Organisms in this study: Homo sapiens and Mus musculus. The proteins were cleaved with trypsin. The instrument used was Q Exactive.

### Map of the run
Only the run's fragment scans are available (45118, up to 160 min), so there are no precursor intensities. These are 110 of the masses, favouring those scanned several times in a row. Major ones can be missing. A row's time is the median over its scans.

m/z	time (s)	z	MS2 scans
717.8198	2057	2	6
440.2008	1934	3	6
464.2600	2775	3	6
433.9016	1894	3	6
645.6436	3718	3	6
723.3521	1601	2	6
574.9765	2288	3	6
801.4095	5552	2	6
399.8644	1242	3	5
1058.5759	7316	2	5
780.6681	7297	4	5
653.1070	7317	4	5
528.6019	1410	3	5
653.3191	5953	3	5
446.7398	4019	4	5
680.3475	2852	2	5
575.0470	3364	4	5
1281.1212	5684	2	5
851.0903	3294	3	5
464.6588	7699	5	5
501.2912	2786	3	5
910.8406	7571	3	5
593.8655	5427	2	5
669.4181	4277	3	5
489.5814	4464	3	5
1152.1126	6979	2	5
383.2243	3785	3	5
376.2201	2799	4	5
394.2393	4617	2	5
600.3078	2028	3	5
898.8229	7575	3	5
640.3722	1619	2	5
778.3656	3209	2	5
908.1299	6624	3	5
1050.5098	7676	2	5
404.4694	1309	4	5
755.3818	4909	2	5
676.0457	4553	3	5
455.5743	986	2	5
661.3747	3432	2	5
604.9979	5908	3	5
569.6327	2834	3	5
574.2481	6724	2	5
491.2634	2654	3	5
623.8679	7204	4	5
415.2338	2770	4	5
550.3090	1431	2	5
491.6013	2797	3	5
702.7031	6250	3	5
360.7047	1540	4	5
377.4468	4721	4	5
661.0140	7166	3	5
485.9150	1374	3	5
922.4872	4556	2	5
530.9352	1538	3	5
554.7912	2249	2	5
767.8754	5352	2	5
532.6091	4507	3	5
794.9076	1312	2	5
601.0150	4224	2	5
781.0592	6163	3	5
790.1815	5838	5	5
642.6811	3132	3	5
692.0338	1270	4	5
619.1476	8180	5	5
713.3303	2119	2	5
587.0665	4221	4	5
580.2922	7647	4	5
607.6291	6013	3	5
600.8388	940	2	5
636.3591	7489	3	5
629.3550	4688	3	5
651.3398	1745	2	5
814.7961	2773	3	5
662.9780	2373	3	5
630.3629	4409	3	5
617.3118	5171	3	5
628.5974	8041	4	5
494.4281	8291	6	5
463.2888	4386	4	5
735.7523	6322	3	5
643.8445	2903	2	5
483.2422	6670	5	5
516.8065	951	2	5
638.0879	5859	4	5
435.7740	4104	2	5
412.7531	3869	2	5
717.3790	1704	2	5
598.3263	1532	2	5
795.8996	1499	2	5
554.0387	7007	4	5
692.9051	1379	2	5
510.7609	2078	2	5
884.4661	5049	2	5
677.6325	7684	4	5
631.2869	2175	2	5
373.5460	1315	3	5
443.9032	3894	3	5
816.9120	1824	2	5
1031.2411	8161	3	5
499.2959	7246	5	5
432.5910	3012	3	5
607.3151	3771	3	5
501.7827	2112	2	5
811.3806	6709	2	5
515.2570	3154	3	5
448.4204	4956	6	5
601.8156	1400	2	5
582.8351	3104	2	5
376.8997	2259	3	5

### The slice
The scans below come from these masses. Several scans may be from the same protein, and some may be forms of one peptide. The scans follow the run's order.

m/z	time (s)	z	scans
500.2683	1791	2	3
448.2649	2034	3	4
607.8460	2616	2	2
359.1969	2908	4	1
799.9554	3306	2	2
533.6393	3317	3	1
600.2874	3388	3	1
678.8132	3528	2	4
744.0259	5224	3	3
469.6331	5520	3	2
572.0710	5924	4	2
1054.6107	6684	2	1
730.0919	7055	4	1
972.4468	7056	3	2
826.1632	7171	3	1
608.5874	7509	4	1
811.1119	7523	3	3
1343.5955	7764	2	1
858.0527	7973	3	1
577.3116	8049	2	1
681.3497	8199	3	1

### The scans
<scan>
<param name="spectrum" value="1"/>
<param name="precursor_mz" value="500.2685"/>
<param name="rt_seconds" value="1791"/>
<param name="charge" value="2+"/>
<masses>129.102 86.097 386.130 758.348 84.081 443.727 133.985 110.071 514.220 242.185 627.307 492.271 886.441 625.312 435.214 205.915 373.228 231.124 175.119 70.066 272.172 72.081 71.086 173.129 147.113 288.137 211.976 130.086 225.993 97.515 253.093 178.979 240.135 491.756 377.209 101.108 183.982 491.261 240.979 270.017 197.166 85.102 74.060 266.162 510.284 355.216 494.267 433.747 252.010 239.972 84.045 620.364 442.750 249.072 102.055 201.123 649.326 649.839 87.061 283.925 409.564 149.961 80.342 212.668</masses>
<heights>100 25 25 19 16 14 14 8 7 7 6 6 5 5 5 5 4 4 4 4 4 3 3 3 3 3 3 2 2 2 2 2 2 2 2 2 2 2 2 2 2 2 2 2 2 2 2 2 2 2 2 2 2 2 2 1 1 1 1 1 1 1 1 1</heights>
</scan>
Peak annotations:
y2 249.07
y3 386.13
y4 514.22
y5 627.31
y6 758.35
y7 886.44
y7²⁺ 443.73
b2 242.19
b3 373.23
b7²⁺ 433.75
y7-NH3²⁺ 435.21
b3-H2O 355.22
precursor-H2O²⁺ 491.26
precursor-NH3²⁺ 491.76
internal LKHD 494.27
internal MLKH 510.28
immonium K-NH3 84.08
immonium L/I 86.10
immonium K 101.11
immonium H 110.07
Shortlist: {"IKMLKHDD": "99%"}

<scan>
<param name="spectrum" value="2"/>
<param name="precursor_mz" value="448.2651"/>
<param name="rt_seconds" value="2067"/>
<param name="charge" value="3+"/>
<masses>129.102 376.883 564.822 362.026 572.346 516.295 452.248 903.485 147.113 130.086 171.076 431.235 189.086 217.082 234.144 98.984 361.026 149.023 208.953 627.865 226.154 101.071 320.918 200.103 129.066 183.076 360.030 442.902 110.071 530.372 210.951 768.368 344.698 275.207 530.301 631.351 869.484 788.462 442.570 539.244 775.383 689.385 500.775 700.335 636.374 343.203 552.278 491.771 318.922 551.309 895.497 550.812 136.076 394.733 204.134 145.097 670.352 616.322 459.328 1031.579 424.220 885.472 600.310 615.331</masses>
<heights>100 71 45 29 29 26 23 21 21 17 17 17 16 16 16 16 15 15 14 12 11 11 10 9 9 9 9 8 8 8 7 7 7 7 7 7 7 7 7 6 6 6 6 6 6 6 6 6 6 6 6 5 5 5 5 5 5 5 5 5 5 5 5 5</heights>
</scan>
Peak annotations:
y1 147.11
y2 275.21
y4 459.33
y10²⁺ 572.35
y11²⁺ 636.37
b2 200.10
b6 700.34
y1-H2O 129.10
y1-NH3 130.09
y11-NH3²⁺ 627.87
b2-NH3 183.08
immonium Q 101.07
Shortlist: {"AQSREQLAALKK": "99%"}

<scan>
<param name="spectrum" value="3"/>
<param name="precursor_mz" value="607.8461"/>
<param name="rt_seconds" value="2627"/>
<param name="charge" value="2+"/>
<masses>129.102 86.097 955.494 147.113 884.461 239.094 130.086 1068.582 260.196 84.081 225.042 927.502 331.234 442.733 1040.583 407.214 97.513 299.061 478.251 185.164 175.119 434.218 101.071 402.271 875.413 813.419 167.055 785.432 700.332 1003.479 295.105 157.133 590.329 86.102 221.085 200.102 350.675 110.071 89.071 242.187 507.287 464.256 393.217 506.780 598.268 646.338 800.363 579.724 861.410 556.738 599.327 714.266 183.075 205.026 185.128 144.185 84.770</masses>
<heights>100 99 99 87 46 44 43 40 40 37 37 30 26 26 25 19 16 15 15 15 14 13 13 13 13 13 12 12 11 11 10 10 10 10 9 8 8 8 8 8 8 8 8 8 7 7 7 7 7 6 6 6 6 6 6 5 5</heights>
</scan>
Compared with scan 2, this peptide measures about 128.10 Da lighter. Shared peaks include that scan's b2, b6 and y1. Moved by the same mass: that scan's y4 to 331.23 (y3 here).
Peak annotations:
y1 147.11
y2 260.20
y3 331.23
y4 402.27
b2 200.10
b6 700.33
b6²⁺ 350.68
b7 813.42
b7²⁺ 407.21
b8 884.46
b8²⁺ 442.73
b9 955.49
b9²⁺ 478.25
b10 1068.58
y1-H2O 129.10
y1-NH3 130.09
y2-H2O 242.19
b2-NH3 183.08
b8-NH3²⁺ 434.22
a9 927.50
a10 1040.58
precursor-NH3²⁺ 599.33
internal LA-CO 157.13
internal LA 185.13
immonium K-NH3 84.08
immonium L/I 86.10
immonium Q 101.07
Shortlist: {"AQSREQLAALK": "99%"}

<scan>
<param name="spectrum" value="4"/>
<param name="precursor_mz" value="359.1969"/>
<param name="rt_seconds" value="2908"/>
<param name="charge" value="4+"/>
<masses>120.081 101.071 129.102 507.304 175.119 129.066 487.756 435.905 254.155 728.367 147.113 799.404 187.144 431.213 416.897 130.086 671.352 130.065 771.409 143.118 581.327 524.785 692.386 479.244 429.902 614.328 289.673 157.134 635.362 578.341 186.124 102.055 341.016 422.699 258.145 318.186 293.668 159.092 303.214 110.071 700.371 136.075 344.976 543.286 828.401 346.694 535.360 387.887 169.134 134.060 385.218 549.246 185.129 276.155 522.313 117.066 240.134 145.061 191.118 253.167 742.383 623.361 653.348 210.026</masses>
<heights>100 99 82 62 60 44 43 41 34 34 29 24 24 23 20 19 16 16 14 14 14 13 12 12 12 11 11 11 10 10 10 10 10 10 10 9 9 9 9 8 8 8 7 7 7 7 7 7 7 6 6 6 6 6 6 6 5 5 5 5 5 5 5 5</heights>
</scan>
Peak annotations:
y1 175.12
y2 303.21
y4 507.30
y4²⁺ 254.16
y5 578.34
y5²⁺ 289.67
y6 635.36
y6²⁺ 318.19
y7 692.39
y7²⁺ 346.69
y10²⁺ 524.79
y11²⁺ 581.33
y11³⁺ 387.89
y12³⁺ 416.90
y13²⁺ 653.35
y13³⁺ 435.91
b2 129.07
b7 671.35
b8 742.38
b9 799.40
a2 101.07
a9 771.41
internal GS-CO 117.07
internal GS 145.06
internal GK 186.12
internal GSI-H2O 240.13
internal GSI 258.15
immonium E 102.06
immonium F 120.08
Shortlist: {"GAGSIREAGGAFGKR": "99%"}

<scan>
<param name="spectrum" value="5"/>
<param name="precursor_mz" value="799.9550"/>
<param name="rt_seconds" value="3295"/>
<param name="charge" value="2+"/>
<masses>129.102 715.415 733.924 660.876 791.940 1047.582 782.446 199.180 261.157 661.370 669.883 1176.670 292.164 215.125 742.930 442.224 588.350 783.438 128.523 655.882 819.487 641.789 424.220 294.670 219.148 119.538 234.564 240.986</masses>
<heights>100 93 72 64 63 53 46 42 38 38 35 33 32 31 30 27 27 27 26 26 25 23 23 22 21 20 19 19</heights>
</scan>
Peak annotations:
y2 261.16
y3 424.22
b7 819.49
b10²⁺ 588.35
b11²⁺ 669.88
b12²⁺ 733.92
b11-H2O²⁺ 660.88
b11-NH3²⁺ 661.37
a2 199.18
Shortlist: {"LIVAREHIDKYKN": "90%"}

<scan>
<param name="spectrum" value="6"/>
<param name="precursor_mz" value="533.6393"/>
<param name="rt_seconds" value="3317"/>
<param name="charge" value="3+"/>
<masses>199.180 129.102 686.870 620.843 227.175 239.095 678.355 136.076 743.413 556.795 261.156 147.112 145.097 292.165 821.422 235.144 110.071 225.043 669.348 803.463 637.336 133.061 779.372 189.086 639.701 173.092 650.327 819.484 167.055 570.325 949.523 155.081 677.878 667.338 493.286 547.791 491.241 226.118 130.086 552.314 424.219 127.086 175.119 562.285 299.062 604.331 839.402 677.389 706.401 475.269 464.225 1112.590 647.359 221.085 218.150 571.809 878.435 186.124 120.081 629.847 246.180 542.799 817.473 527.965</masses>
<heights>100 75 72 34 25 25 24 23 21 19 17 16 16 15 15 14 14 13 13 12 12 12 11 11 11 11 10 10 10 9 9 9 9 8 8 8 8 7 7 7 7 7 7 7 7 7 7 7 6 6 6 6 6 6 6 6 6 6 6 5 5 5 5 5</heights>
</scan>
The same neutral mass as scan 5, at another charge and at about the same time. Shared peaks include scan 5's b7, y2 and y3.
Peak annotations:
y1 133.06
y2 261.16
y3 424.22
y4 552.31
y5 667.34
y10²⁺ 637.34
y11²⁺ 686.87
y12²⁺ 743.41
b2 227.18
b7 819.48
y11-NH3²⁺ 678.36
a2 199.18
precursor-NH3³⁺ 527.97
internal KY 292.17
immonium H 110.07
immonium Y 136.08
Shortlist: {"LIVAREHIDKYKN": "99%"}

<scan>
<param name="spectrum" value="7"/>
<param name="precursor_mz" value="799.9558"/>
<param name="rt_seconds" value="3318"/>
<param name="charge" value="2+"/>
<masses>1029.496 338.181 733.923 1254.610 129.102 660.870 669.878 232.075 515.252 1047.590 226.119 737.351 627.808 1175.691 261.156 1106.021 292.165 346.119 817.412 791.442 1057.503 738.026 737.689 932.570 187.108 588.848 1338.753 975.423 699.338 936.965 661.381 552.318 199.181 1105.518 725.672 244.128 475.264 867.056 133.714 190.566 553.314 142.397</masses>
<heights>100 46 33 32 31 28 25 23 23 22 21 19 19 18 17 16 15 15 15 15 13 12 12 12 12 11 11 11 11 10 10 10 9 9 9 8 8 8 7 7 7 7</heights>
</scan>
Same precursor as scan 5 and at about the same time. The peaks in common include scan 5's b11²⁺, b12²⁺ and y2.
Peak annotations:
y2 261.16
y4 552.32
b8 932.57
b9 1047.59
b10 1175.69
b11 1338.75
b11²⁺ 669.88
b12²⁺ 733.92
y2-NH3 244.13
y8-NH3 1029.50
y8-NH3²⁺ 515.25
b11-H2O²⁺ 660.87
a2 199.18
precursor-NH3²⁺ 791.44
internal KY 292.17
Shortlist: {"LIVAREHIDKYKN": "90%"}

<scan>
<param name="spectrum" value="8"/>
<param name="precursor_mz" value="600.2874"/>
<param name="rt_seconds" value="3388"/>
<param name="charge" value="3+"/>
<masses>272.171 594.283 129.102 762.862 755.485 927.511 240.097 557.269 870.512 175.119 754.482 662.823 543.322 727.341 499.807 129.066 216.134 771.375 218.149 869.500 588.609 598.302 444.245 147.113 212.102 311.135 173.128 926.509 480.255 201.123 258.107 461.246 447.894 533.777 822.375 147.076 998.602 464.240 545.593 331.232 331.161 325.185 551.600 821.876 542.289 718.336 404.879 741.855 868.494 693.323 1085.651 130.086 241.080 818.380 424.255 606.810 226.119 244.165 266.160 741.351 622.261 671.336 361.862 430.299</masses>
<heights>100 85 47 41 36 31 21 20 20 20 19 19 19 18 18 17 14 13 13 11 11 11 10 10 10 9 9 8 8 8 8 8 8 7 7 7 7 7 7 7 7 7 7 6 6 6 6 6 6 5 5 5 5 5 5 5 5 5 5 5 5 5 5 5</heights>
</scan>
Peak annotations:
y1 175.12
y4 461.25
y7²⁺ 464.24
y8²⁺ 542.29
y9²⁺ 606.81
y10²⁺ 671.34
y12²⁺ 771.38
y13³⁺ 557.27
b2 258.11
y8-NH3²⁺ 533.78
y9-NH3²⁺ 598.30
y10-NH3²⁺ 662.82
y11-NH3²⁺ 727.34
y12-NH3²⁺ 762.86
b2-H2O 240.10
b2-NH3 241.08
b3-H2O 311.14
precursor-H2O³⁺ 594.28
Shortlist: {"EQAEEERYFRAQSR": "99%"}
Looks chimeric with: LSKDPNIVIAK/2 at m/z 599.36, with y1 147.11, b2 201.12, y2 218.15, y3 331.23, y4 430.30, b4 444.25, y7 754.48

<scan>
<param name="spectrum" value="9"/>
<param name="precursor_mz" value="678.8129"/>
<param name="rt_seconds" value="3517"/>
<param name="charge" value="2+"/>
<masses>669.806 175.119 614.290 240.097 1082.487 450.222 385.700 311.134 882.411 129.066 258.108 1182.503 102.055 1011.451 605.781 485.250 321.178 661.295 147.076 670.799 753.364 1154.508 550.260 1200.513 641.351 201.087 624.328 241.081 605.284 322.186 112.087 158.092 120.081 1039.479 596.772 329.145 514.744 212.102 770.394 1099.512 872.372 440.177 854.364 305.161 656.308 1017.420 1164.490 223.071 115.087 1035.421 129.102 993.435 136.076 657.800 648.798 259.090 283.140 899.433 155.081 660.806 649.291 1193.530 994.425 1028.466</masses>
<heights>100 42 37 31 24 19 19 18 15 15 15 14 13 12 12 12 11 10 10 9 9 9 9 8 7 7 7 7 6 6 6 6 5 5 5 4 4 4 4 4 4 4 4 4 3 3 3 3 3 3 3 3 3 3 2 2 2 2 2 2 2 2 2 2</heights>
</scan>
Against scan 8, the neutral mass is about 442.23 Da lighter. The peaks in common include that scan's b2 and y1. Moved by the same mass, divided by the ion's charge: scan 8's y9²⁺ to 385.70 (y5²⁺ here), y10²⁺ to 450.22 (y6²⁺ here), y12²⁺ to 550.26 (y8²⁺ here).
Peak annotations:
y1 175.12
y2 322.19
y3 485.25
y4 641.35
y5 770.39
y5²⁺ 385.70
y6 899.43
y6²⁺ 450.22
y7²⁺ 514.74
y8 1099.51
y8²⁺ 550.26
y9²⁺ 614.29
b2 258.11
b3 329.15
b7 872.37
b9 1182.50
y1-NH3 158.09
y2-NH3 305.16
y4-NH3 624.33
y5-NH3 753.36
y6-NH3 882.41
y7-NH3 1011.45
y8-NH3 1082.49
y9-H2O²⁺ 605.28
y9-NH3²⁺ 605.78
b2-H2O 240.10
b2-NH3 241.08
b3-H2O 311.13
b4-H2O 440.18
b7-H2O 854.36
b8-H2O 1017.42
b9-H2O 1164.49
a1 102.06
a9 1154.51
precursor-H2O²⁺ 669.81
internal AE 201.09
internal EE 259.09
immonium R-NH3 112.09
immonium F 120.08
immonium Y 136.08
Shortlist: {"EQAEEERYFR": "99%"}

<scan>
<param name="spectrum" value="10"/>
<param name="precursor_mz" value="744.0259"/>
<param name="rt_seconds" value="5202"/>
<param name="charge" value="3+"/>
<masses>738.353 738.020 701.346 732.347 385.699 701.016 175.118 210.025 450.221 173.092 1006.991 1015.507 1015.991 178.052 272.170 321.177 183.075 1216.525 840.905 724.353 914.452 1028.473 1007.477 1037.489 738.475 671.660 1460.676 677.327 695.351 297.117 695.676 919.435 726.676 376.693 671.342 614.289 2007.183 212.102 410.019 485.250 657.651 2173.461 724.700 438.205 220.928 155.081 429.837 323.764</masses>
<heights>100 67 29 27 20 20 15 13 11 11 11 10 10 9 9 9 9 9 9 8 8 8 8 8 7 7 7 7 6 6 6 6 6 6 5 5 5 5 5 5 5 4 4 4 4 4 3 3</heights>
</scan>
Compared with scan 9, this peptide measures about 873.44 Da heavier. The peaks in common include scan 9's y1, y3, y5²⁺, y6²⁺ and y9²⁺.
Peak annotations:
y1 175.12
y3 485.25
y4²⁺ 321.18
y5²⁺ 385.70
y6²⁺ 450.22
y7 1028.47
y9²⁺ 614.29
y17²⁺ 1015.51
y17³⁺ 677.33
b14 1460.68
y5-H2O²⁺ 376.69
y13-NH3²⁺ 840.91
y14-NH3²⁺ 914.45
y17-NH3²⁺ 1006.99
b2-H2O 183.08
b4-H2O 297.12
a2 173.09
precursor-H2O³⁺ 738.02
precursor-NH3³⁺ 738.35
Shortlist: {"EAGGAFGKREQAEEERYFR": "90%"}

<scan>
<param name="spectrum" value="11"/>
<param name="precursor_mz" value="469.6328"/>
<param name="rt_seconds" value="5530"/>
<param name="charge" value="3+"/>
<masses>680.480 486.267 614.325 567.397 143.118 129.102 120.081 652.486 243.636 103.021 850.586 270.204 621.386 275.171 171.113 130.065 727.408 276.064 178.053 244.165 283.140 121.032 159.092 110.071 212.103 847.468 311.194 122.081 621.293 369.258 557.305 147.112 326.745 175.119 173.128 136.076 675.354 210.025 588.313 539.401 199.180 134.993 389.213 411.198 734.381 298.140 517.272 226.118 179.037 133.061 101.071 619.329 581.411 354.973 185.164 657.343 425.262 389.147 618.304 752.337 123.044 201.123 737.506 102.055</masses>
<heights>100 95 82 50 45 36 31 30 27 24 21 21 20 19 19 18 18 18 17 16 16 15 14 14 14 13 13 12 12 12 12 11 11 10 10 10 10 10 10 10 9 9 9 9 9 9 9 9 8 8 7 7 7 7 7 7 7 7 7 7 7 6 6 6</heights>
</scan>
Peak annotations:
y1 147.11
y3 275.17
y4 389.21
y5 486.27
y5²⁺ 243.64
y6 557.31
y7 614.33
y8 727.41
b3 369.26
b5 567.40
b6 680.48
b8 850.59
y1-H2O 129.10
a2 185.16
a5 539.40
a6 652.49
internal LG-CO 143.12
internal LG 171.11
internal PN 212.10
internal GAP 226.12
internal APN 283.14
Shortlist: {"VLRVVLLGAPNAGK": "99%"}

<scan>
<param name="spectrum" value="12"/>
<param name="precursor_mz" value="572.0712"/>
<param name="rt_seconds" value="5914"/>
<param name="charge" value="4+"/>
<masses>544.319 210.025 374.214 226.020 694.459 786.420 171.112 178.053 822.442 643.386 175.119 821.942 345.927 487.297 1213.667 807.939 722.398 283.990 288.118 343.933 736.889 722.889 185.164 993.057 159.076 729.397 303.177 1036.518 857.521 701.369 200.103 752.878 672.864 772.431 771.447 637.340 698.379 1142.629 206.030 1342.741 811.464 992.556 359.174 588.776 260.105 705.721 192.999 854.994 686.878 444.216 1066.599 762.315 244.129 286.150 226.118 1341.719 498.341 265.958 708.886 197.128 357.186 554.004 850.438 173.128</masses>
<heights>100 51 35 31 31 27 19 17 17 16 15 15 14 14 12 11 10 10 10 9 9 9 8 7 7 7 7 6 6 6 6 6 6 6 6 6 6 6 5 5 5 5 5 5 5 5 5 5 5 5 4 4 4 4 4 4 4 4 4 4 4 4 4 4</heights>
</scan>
Peak annotations:
y1 175.12
y2 303.18
y3 374.21
y4 487.30
y5 544.32
y6 643.39
y8 771.45
y17²⁺ 854.99
y20²⁺ 992.56
y21³⁺ 705.72
y22³⁺ 729.40
b2 171.11
b4 359.17
b12²⁺ 637.34
b13²⁺ 686.88
b14²⁺ 722.40
b16²⁺ 786.42
b17²⁺ 821.94
y2-NH3 286.15
y3-NH3 357.19
internal PV 197.13
internal AQ 200.10
internal DK 244.13
internal AMG 260.11
b17²⁺+i 822.44
y20²⁺+i 993.06
Shortlist: {"VAMGAFDKTRPVVAAGAVGLAQR": "99%"}

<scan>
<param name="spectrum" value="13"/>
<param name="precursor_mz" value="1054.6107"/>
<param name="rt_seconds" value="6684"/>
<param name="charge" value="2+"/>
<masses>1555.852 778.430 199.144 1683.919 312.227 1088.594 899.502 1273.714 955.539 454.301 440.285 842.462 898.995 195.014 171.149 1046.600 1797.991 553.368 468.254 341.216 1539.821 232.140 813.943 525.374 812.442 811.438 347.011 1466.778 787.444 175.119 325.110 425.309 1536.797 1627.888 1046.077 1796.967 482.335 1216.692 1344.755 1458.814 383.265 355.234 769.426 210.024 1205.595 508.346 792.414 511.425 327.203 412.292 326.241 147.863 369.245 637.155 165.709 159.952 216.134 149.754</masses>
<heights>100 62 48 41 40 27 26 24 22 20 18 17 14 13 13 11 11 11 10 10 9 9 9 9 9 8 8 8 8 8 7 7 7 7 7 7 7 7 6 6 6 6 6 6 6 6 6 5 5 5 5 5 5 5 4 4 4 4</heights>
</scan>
Peak annotations:
y1 175.12
y2 232.14
y7 787.44
y10 1088.59
y11 1216.69
y12 1273.71
y13 1344.76
y14 1458.81
y15 1555.85
y15²⁺ 778.43
y16²⁺ 813.94
y17 1683.92
y17²⁺ 842.46
y18 1796.97
y18²⁺ 899.00
y19²⁺ 955.54
b2 199.14
b3 312.23
b4 425.31
b5 482.34
b6 553.37
y7-H2O 769.43
a2 171.15
a6 525.37
internal KS 216.13
internal VLL 326.24
internal QLL 355.23
internal VLLG 383.27
internal PNAGK 468.25
y18²⁺+i 899.50
Shortlist: {"VVLLGAPNAGKSTLSNQLLGR": "99%"}

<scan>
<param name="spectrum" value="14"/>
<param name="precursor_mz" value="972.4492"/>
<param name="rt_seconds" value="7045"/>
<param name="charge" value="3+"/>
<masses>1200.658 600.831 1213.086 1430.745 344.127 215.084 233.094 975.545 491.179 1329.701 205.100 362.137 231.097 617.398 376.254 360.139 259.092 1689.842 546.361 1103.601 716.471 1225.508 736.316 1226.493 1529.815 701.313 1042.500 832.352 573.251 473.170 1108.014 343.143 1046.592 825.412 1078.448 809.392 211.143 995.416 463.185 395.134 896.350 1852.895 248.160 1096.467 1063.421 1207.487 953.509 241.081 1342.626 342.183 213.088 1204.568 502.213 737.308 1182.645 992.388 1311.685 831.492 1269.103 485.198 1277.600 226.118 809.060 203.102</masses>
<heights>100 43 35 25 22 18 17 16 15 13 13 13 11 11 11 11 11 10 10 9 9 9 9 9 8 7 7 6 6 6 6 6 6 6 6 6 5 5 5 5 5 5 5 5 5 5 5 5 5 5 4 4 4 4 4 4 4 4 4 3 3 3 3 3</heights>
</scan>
Peak annotations:
y2 248.16
y3 376.25
y5 546.36
y6 617.40
y7 716.47
y8 831.49
y10 975.55
y11 1046.59
y12 1103.60
y13 1200.66
y13²⁺ 600.83
y14 1329.70
y15 1430.75
y16 1529.82
y17 1689.84
y18 1852.90
y20²⁺ 1042.50
y21²⁺ 1108.01
y23²⁺ 1213.09
y24²⁺ 1277.60
b2 233.09
b3 362.14
b4 491.18
b6 701.31
b7 832.35
b8 992.39
b9 1063.42
b10 1226.49
y13-H2O 1182.65
y14-H2O 1311.69
y23-NH3²⁺ 1204.57
b2-H2O 215.08
b3-H2O 344.13
b4-H2O 473.17
a2 205.10
a4 463.19
internal TE-CO 203.10
internal PL 211.14
internal TE-H2O 213.09
internal PGA 226.12
internal TE 231.10
internal EE-H2O 241.08
internal EE 259.09
internal PLM 342.18
internal TEE 360.14
internal C[+57.0215]AY 395.13
internal PGAGSD 485.20
internal PLMC[+57.0215] 502.21
internal PLMC[+57.0215]A 573.25
internal PLMC[+57.0215]AY 736.32
Shortlist: {"MTEEPLMC[+57.0215]AYC[+57.0215]VTEPGAGSDVAGIKTK": "99%"}

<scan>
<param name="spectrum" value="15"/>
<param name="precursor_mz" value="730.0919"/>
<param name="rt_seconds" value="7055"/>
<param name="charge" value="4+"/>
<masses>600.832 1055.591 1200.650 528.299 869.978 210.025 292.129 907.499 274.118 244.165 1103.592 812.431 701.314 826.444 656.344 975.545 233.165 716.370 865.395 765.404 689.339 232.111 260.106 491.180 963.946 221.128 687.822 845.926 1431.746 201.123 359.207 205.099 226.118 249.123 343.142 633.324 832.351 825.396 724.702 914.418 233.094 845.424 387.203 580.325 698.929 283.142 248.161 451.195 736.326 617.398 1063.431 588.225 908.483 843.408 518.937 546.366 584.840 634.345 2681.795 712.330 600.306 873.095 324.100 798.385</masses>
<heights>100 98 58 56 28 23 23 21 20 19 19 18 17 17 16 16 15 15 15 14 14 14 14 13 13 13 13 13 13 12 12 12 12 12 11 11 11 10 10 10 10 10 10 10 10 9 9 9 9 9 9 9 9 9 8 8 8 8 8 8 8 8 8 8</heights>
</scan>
Peak annotations:
y2 248.16
y5 546.37
y6 617.40
y10 975.55
y12 1103.59
y13 1200.65
y13²⁺ 600.83
y16²⁺ 765.40
y17²⁺ 845.42
b2 233.09
b4 491.18
b5 588.23
b6 701.31
b7 832.35
b9 1063.43
y14-H2O²⁺ 656.34
a2 205.10
internal PGA 226.12
y17²⁺+i 845.93
Shortlist: {"MTEEPLMC[+57.0215]AYC[+57.0215]VTEPGAGSDVAGIKTK at M+2": "99%"}

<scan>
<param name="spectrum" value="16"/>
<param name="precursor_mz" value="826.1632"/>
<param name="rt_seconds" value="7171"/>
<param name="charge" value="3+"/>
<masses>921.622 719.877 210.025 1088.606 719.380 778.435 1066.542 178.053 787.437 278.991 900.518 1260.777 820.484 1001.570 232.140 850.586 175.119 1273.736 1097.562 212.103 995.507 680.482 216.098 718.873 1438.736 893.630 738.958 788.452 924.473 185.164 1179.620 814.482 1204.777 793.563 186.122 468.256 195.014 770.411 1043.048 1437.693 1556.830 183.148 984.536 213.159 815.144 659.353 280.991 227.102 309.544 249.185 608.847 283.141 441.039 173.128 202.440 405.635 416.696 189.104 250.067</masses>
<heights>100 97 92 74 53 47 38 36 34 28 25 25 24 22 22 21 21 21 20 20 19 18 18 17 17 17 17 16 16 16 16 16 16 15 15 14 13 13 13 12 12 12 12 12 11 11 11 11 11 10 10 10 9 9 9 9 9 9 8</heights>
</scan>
Against scan 13, this peptide measures about 368.26 Da heavier. Shared peaks include that scan's y1, y2, y7, y10 and y15²⁺. Shifted by that mass: scan 13's b3 to 680.48 (b6 here), b4 to 793.56 (b7 here), b5 to 850.59 (b8 here), b6 to 921.62 (b9 here).
Peak annotations:
y1 175.12
y2 232.14
y7 787.44
y8 900.52
y9 1001.57
y10 1088.61
y11²⁺ 608.85
y15²⁺ 778.44
b2 213.16
b6 680.48
b7 793.56
b8 850.59
b9 921.62
b13 1260.78
y7-NH3 770.41
y9-NH3 984.54
a2 185.16
a9 893.63
precursor-NH3³⁺ 820.48
internal GK 186.12
internal PN 212.10
internal APN 283.14
internal PNAGK 468.26
Shortlist: {"VLRVVLLGAPNAGKSTLSNQLLGR": "99%"}

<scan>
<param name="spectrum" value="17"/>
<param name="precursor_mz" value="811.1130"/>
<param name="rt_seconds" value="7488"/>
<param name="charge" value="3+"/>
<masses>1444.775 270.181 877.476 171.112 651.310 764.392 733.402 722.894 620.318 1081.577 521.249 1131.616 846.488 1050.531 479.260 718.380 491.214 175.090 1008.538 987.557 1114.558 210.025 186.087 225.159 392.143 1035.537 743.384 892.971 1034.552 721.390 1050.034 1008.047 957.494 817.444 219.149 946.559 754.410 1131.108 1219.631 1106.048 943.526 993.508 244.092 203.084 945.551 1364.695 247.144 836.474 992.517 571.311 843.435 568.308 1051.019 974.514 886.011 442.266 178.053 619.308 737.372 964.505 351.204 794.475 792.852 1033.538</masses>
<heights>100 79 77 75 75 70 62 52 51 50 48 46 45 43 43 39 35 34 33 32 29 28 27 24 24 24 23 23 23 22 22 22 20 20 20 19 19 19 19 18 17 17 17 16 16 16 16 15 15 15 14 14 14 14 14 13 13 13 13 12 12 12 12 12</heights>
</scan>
Peak annotations:
y3 351.20
y5 479.26
y7 651.31
y8 764.39
y9 877.48
y12 1219.63
y14 1444.78
y14²⁺ 722.89
y16²⁺ 836.47
y17²⁺ 886.01
y18²⁺ 943.53
y19²⁺ 1008.05
y20²⁺ 1081.58
y20³⁺ 721.39
y21²⁺ 1131.11
y21³⁺ 754.41
b2 171.11
b3 270.18
b9 987.56
internal GAG 186.09
internal VF-CO 219.15
internal EN 244.09
internal VF 247.14
internal FED 392.14
internal DVKV 442.27
internal VFED 491.21
internal PKENV 568.31
y21²⁺+i 1131.62
Shortlist: {"GIVFEDVKVPKENVLIGDGAGFK": "99%"}

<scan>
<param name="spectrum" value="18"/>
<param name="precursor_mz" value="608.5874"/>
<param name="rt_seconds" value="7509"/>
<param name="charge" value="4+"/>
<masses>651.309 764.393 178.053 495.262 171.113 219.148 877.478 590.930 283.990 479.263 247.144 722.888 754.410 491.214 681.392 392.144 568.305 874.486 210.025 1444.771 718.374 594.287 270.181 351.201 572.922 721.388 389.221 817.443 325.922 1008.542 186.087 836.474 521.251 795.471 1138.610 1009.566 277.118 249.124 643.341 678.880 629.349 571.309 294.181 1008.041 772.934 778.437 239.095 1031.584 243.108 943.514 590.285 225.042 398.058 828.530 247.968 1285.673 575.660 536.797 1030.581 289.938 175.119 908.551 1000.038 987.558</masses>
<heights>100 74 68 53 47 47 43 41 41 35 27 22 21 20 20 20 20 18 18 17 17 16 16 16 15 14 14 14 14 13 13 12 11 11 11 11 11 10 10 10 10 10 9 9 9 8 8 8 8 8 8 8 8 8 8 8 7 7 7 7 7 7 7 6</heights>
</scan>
The same neutral mass as scan 17, at another charge and at about the same time. Recurring here: that scan's y9, y14, y14²⁺, y16²⁺, y18²⁺, y19²⁺, y20³⁺ and y21³⁺.
Peak annotations:
y2 294.18
y3 351.20
y5 479.26
y6 594.29
y7 651.31
y8 764.39
y9 877.48
y14 1444.77
y14²⁺ 722.89
y16²⁺ 836.47
y18²⁺ 943.51
y18³⁺ 629.35
y19²⁺ 1008.04
y20³⁺ 721.39
y21³⁺ 754.41
b2 171.11
b3 270.18
b9 987.56
y11-H2O²⁺ 536.80
internal GAG 186.09
internal VF-CO 219.15
internal VF 247.14
internal FE-CO 249.12
internal FE 277.12
internal FED 392.14
internal VFED 491.21
internal PKENV 568.31
internal PKENVL 681.39
y19²⁺+i 1008.54
Shortlist: {"GIVFEDVKVPKENVLIGDGAGFK": "99%"}

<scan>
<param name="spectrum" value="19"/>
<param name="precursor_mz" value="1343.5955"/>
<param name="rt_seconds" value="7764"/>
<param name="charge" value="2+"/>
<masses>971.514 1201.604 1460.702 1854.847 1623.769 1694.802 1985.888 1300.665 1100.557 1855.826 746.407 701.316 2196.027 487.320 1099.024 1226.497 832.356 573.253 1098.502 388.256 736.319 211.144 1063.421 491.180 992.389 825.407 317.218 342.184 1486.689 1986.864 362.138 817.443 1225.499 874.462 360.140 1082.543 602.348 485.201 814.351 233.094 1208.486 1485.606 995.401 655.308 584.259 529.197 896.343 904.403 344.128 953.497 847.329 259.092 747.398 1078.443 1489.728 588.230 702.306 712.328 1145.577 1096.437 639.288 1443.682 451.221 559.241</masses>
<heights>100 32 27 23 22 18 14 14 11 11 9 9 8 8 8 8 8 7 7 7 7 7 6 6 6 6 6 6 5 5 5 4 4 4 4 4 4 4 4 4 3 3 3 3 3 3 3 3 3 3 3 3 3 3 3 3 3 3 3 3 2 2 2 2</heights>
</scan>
Relative to scan 14, this peptide measures about 229.15 Da lighter. The peaks in common include scan 14's b2, b3, b4, b6, b7, b8, b9 and b10. Moved by the same mass: that scan's y5 to 317.22 (y3 here), y6 to 388.26 (y4 here), y7 to 487.32 (y5 here), y8 to 602.35 (y6 here), y10 to 746.41 (y8 here).
Peak annotations:
y3 317.22
y4 388.26
y5 487.32
y6 602.35
y8 746.41
y9 817.44
y10 874.46
y11 971.51
y12 1100.56
y13 1201.60
y14 1300.67
y15 1460.70
y16 1623.77
y17 1694.80
y18 1854.85
y19 1985.89
y21 2196.03
y21²⁺ 1098.50
b2 233.09
b3 362.14
b4 491.18
b5 588.23
b6 701.32
b7 832.36
b8 992.39
b9 1063.42
b10 1226.50
b12 1485.61
y11-H2O 953.50
y12-H2O 1082.54
y15-NH3 1443.68
b3-H2O 344.13
b7-H2O 814.35
b10-H2O 1208.49
internal PL 211.14
internal EE 259.09
internal PLM 342.18
internal TEE 360.14
internal PGAGSD 485.20
internal PLMC[+57.0215]A 573.25
internal PLMC[+57.0215]AY 736.32
Shortlist: {"MTEEPLMC[+57.0215]AYC[+57.0215]VTEPGAGSDVAGIK": "99%"}

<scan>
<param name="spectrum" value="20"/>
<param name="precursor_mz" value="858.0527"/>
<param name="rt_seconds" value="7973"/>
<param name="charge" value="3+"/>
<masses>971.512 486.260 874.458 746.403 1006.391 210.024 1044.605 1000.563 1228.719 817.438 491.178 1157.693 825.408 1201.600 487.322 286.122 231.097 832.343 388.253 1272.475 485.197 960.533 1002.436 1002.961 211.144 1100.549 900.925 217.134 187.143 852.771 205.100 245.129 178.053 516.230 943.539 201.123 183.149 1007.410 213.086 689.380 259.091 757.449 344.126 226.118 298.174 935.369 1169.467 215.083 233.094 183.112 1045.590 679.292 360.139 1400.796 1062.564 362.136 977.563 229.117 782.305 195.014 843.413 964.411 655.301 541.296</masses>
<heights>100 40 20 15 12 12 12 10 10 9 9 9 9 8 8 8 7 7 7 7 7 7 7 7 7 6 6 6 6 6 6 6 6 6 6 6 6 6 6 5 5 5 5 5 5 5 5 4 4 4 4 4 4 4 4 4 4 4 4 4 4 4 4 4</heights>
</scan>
Compared with scan 19, the neutral mass is about 114.04 Da lighter. Shared peaks include that scan's y4, y5, y8, y9, y10, y11, y12 and y13.
Peak annotations:
y4 388.25
y5 487.32
y7 689.38
y8 746.40
y9 817.44
y10 874.46
y11 971.51
y11²⁺ 486.26
y12 1100.55
y13 1201.60
b2 233.09
b3 362.14
b4 491.18
b8 935.37
b9 1006.39
b10 1169.47
b11 1272.48
b2-H2O 215.08
b3-H2O 344.13
a2 205.10
internal VT-H2O 183.11
internal PL-CO 183.15
internal VT 201.12
internal PL 211.14
internal TE-H2O 213.09
internal LM-CO 217.13
internal PGA 226.12
internal TE 231.10
internal LM 245.13
internal EE 259.09
internal TEE 360.14
internal PGAGSD 485.20
internal PLMCA 516.23
internal PLMCAY 679.29
Shortlist: {"MTEEPLMCAYCVTEPGAGSDVAGIK": "99%"}

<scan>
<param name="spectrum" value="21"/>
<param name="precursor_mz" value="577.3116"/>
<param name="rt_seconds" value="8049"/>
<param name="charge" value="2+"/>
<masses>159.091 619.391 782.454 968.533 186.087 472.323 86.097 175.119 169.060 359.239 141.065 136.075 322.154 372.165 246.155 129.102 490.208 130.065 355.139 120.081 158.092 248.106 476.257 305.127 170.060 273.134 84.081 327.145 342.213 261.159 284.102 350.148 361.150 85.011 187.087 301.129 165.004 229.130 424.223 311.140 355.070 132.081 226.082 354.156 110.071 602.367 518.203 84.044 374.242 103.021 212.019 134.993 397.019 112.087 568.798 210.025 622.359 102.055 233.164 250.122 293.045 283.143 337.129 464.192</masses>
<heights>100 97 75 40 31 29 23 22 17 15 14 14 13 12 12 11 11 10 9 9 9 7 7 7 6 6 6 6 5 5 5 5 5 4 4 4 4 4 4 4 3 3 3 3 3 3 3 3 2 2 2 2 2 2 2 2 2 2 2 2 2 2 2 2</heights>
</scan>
Peak annotations:
y1 175.12
y2 246.16
y3 359.24
y4 472.32
y5 619.39
y6 782.45
y7 968.53
b2 186.09
b3 372.17
y2-NH3 229.13
y3-NH3 342.21
y5-NH3 602.37
y7-NH3²⁺ 476.26
b2-NH3 169.06
b3-H2O 354.16
b3-NH3 355.14
b4-NH3 518.20
a2 158.09
precursor-NH3²⁺ 568.80
internal FL-CO 233.16
internal FL 261.16
internal NW-CO 273.13
internal YF-CO 283.14
internal NW 301.13
internal YF 311.14
internal WY-CO 322.15
internal WY 350.15
internal FLL 374.24
internal YFL 424.22
internal NWY 464.19
immonium L/I 86.10
immonium R-NH3 112.09
immonium F 120.08
immonium Y 136.08
immonium W 159.09
Shortlist: {"ANWYFLLAR": "99%"}

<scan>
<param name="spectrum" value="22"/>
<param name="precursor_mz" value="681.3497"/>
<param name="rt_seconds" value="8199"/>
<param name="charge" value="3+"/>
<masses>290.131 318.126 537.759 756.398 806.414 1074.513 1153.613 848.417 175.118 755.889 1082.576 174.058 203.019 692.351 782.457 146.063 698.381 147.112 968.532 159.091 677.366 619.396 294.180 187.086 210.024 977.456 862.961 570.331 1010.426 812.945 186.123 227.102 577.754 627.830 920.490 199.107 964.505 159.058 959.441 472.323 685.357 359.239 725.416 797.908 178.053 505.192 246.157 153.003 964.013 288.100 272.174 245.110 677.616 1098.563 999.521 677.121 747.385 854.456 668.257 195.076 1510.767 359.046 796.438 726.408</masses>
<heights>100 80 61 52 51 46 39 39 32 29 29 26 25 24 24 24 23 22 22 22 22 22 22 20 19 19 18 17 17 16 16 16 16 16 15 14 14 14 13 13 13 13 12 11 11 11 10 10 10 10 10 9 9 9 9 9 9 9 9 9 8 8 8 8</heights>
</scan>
Compared with scan 21, the neutral mass is about 888.42 Da heavier. Shared peaks include scan 21's y1, y2, y3, y4, y5, y6 and y7. Shifted by that mass: scan 21's b2 to 1074.51 (b10 here).
Peak annotations:
y1 175.12
y2 246.16
y3 359.24
y4 472.32
y5 619.40
y6 782.46
y7 968.53
y8 1082.58
y9 1153.61
y12²⁺ 698.38
y13 1510.77
y13²⁺ 755.89
y14²⁺ 806.41
y15²⁺ 862.96
b2 318.13
b10 1074.51
b10²⁺ 537.76
y13-NH3²⁺ 747.39
y14-NH3²⁺ 797.91
y15-NH3²⁺ 854.46
a2 290.13
internal GK 186.12
immonium W 159.09
Shortlist: {"MWITN[+0.9840]GGKANWYFLLAR": "99%"}

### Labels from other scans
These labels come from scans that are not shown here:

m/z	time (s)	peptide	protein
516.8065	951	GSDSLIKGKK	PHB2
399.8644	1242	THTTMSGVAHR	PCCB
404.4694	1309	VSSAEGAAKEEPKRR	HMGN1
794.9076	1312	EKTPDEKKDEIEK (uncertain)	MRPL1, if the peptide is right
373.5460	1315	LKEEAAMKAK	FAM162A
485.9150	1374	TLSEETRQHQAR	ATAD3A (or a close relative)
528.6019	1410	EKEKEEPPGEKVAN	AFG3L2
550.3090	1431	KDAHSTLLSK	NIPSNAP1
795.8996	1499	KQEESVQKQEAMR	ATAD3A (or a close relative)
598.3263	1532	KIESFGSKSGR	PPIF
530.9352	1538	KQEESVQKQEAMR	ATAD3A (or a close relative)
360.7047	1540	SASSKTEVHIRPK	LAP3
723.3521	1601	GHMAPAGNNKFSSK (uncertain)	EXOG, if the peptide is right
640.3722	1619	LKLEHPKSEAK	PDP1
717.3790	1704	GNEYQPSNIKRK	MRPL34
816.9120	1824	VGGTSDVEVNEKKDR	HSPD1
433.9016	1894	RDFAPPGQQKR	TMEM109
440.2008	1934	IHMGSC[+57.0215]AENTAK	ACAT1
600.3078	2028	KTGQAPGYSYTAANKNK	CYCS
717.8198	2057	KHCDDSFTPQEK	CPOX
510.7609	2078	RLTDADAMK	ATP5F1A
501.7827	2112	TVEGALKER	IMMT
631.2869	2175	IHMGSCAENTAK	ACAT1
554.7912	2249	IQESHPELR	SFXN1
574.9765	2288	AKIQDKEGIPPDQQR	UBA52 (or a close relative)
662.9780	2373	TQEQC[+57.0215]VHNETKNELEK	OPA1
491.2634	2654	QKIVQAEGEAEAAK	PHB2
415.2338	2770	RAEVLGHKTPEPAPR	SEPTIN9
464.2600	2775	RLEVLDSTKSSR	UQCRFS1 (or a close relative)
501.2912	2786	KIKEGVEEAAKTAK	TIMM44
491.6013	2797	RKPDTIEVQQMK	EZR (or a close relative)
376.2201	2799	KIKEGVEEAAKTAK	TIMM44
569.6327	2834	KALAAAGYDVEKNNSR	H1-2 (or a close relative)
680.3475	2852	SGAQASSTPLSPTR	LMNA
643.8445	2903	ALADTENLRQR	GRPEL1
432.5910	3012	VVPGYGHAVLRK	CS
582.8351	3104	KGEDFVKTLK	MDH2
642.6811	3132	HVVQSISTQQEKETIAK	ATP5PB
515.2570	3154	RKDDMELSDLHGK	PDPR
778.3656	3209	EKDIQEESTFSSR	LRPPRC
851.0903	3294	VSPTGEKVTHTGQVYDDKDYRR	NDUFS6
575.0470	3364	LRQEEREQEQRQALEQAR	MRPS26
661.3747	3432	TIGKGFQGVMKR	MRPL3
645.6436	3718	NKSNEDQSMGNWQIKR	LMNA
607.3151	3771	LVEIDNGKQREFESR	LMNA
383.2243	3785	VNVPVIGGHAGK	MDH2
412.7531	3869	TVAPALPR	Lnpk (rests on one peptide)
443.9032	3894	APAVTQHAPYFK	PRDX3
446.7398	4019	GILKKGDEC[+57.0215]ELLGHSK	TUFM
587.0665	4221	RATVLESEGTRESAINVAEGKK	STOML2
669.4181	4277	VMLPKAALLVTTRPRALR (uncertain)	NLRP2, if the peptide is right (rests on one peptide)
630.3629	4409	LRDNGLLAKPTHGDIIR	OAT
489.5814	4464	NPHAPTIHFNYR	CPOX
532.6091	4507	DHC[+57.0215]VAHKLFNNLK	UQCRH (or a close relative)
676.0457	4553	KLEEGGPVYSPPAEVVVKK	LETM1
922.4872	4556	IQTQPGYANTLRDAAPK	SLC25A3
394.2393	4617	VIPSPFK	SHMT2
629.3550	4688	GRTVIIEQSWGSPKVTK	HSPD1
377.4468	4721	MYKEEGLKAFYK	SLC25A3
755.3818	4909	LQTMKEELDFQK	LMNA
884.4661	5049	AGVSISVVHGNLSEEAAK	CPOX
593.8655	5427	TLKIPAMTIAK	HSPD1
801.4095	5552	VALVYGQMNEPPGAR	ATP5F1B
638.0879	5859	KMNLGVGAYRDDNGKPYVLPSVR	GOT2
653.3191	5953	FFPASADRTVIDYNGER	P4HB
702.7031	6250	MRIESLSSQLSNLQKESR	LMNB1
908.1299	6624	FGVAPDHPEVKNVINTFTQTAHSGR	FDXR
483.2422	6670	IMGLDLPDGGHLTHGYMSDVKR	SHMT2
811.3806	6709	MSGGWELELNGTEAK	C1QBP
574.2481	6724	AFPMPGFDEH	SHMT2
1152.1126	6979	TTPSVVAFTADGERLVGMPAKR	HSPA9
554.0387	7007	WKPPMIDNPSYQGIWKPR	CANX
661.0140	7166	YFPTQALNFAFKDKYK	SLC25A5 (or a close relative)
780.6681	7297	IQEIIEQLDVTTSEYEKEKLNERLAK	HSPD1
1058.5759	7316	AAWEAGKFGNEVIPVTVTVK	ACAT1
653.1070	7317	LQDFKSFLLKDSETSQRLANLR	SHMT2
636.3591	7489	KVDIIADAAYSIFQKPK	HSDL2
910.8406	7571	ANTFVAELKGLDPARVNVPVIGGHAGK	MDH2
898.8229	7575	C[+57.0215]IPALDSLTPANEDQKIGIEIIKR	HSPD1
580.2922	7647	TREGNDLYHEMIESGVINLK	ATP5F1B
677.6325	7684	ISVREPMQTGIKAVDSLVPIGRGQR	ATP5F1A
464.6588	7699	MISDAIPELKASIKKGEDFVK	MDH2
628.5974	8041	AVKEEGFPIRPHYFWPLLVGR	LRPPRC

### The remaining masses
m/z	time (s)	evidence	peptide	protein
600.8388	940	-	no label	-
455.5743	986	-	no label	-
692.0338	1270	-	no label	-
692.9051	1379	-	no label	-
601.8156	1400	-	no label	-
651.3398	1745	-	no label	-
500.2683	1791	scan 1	IKMLKHDD	ATP5IF1
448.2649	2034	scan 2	AQSREQLAALKK	ATP5IF1
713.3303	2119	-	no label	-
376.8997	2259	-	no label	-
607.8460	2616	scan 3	AQSREQLAALK	ATP5IF1
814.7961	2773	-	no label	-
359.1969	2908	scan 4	GAGSIREAGGAFGKR	ATP5IF1
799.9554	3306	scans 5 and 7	LIVAREHIDKYKN	ACADM
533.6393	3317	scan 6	LIVAREHIDKYKN	ACADM
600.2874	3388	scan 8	EQAEEERYFRAQSR	ATP5IF1
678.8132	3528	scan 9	EQAEEERYFR	ATP5IF1
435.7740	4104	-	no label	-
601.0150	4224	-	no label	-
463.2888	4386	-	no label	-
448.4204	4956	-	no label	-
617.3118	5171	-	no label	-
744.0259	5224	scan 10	EAGGAFGKREQAEEERYFR	ATP5IF1
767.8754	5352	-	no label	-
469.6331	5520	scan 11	VLRVVLLGAPNAGK	ERAL1
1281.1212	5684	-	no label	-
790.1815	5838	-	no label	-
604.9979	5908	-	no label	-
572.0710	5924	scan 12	VAMGAFDKTRPVVAAGAVGLAQR	ACADM
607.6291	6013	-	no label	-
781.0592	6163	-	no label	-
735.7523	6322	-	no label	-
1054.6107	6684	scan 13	VVLLGAPNAGKSTLSNQLLGR	ERAL1
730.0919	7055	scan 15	MTEEPLMC[+57.0215]AYC[+57.0215]VTEPGAGSDVAGIKTK at M+2	ACADM
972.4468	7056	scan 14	MTEEPLMC[+57.0215]AYC[+57.0215]VTEPGAGSDVAGIKTK	ACADM
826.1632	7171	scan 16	VLRVVLLGAPNAGKSTLSNQLLGR	ERAL1
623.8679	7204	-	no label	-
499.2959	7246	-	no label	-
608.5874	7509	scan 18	GIVFEDVKVPKENVLIGDGAGFK	ACADM
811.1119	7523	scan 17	GIVFEDVKVPKENVLIGDGAGFK	ACADM
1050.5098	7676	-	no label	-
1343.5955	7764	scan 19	MTEEPLMC[+57.0215]AYC[+57.0215]VTEPGAGSDVAGIK	ACADM
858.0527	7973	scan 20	MTEEPLMCAYCVTEPGAGSDVAGIK	ACADM
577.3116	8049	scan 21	ANWYFLLAR	ACADM
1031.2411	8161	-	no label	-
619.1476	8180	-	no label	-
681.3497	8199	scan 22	MWITN[+0.9840]GGKANWYFLLAR	ACADM
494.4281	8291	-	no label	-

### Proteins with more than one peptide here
- Scans 1, 2, 3, 4, 8, 9 and 10: 7 peptides of ATPase inhibitor, mitochondrial (ATP5IF1, Q9UII2). These scans cover residues 36-72 and 99-106 of its 106 residues.
- Scans 5, 6, 7, 12, 14, 15, 17, 18, 19, 20, 21 and 22: 7 peptides of Medium-chain specific acyl-CoA dehydrogenase, mitochondrial (ACADM, P11310). These scans cover residues 149-175, 190-206, 249-294 and 409-421 of its 421 residues.
- Scans 11, 13 and 16: 3 peptides of GTPase Era, mitochondrial (ERAL1, O75616). These scans cover residues 113-136 of its 437 residues.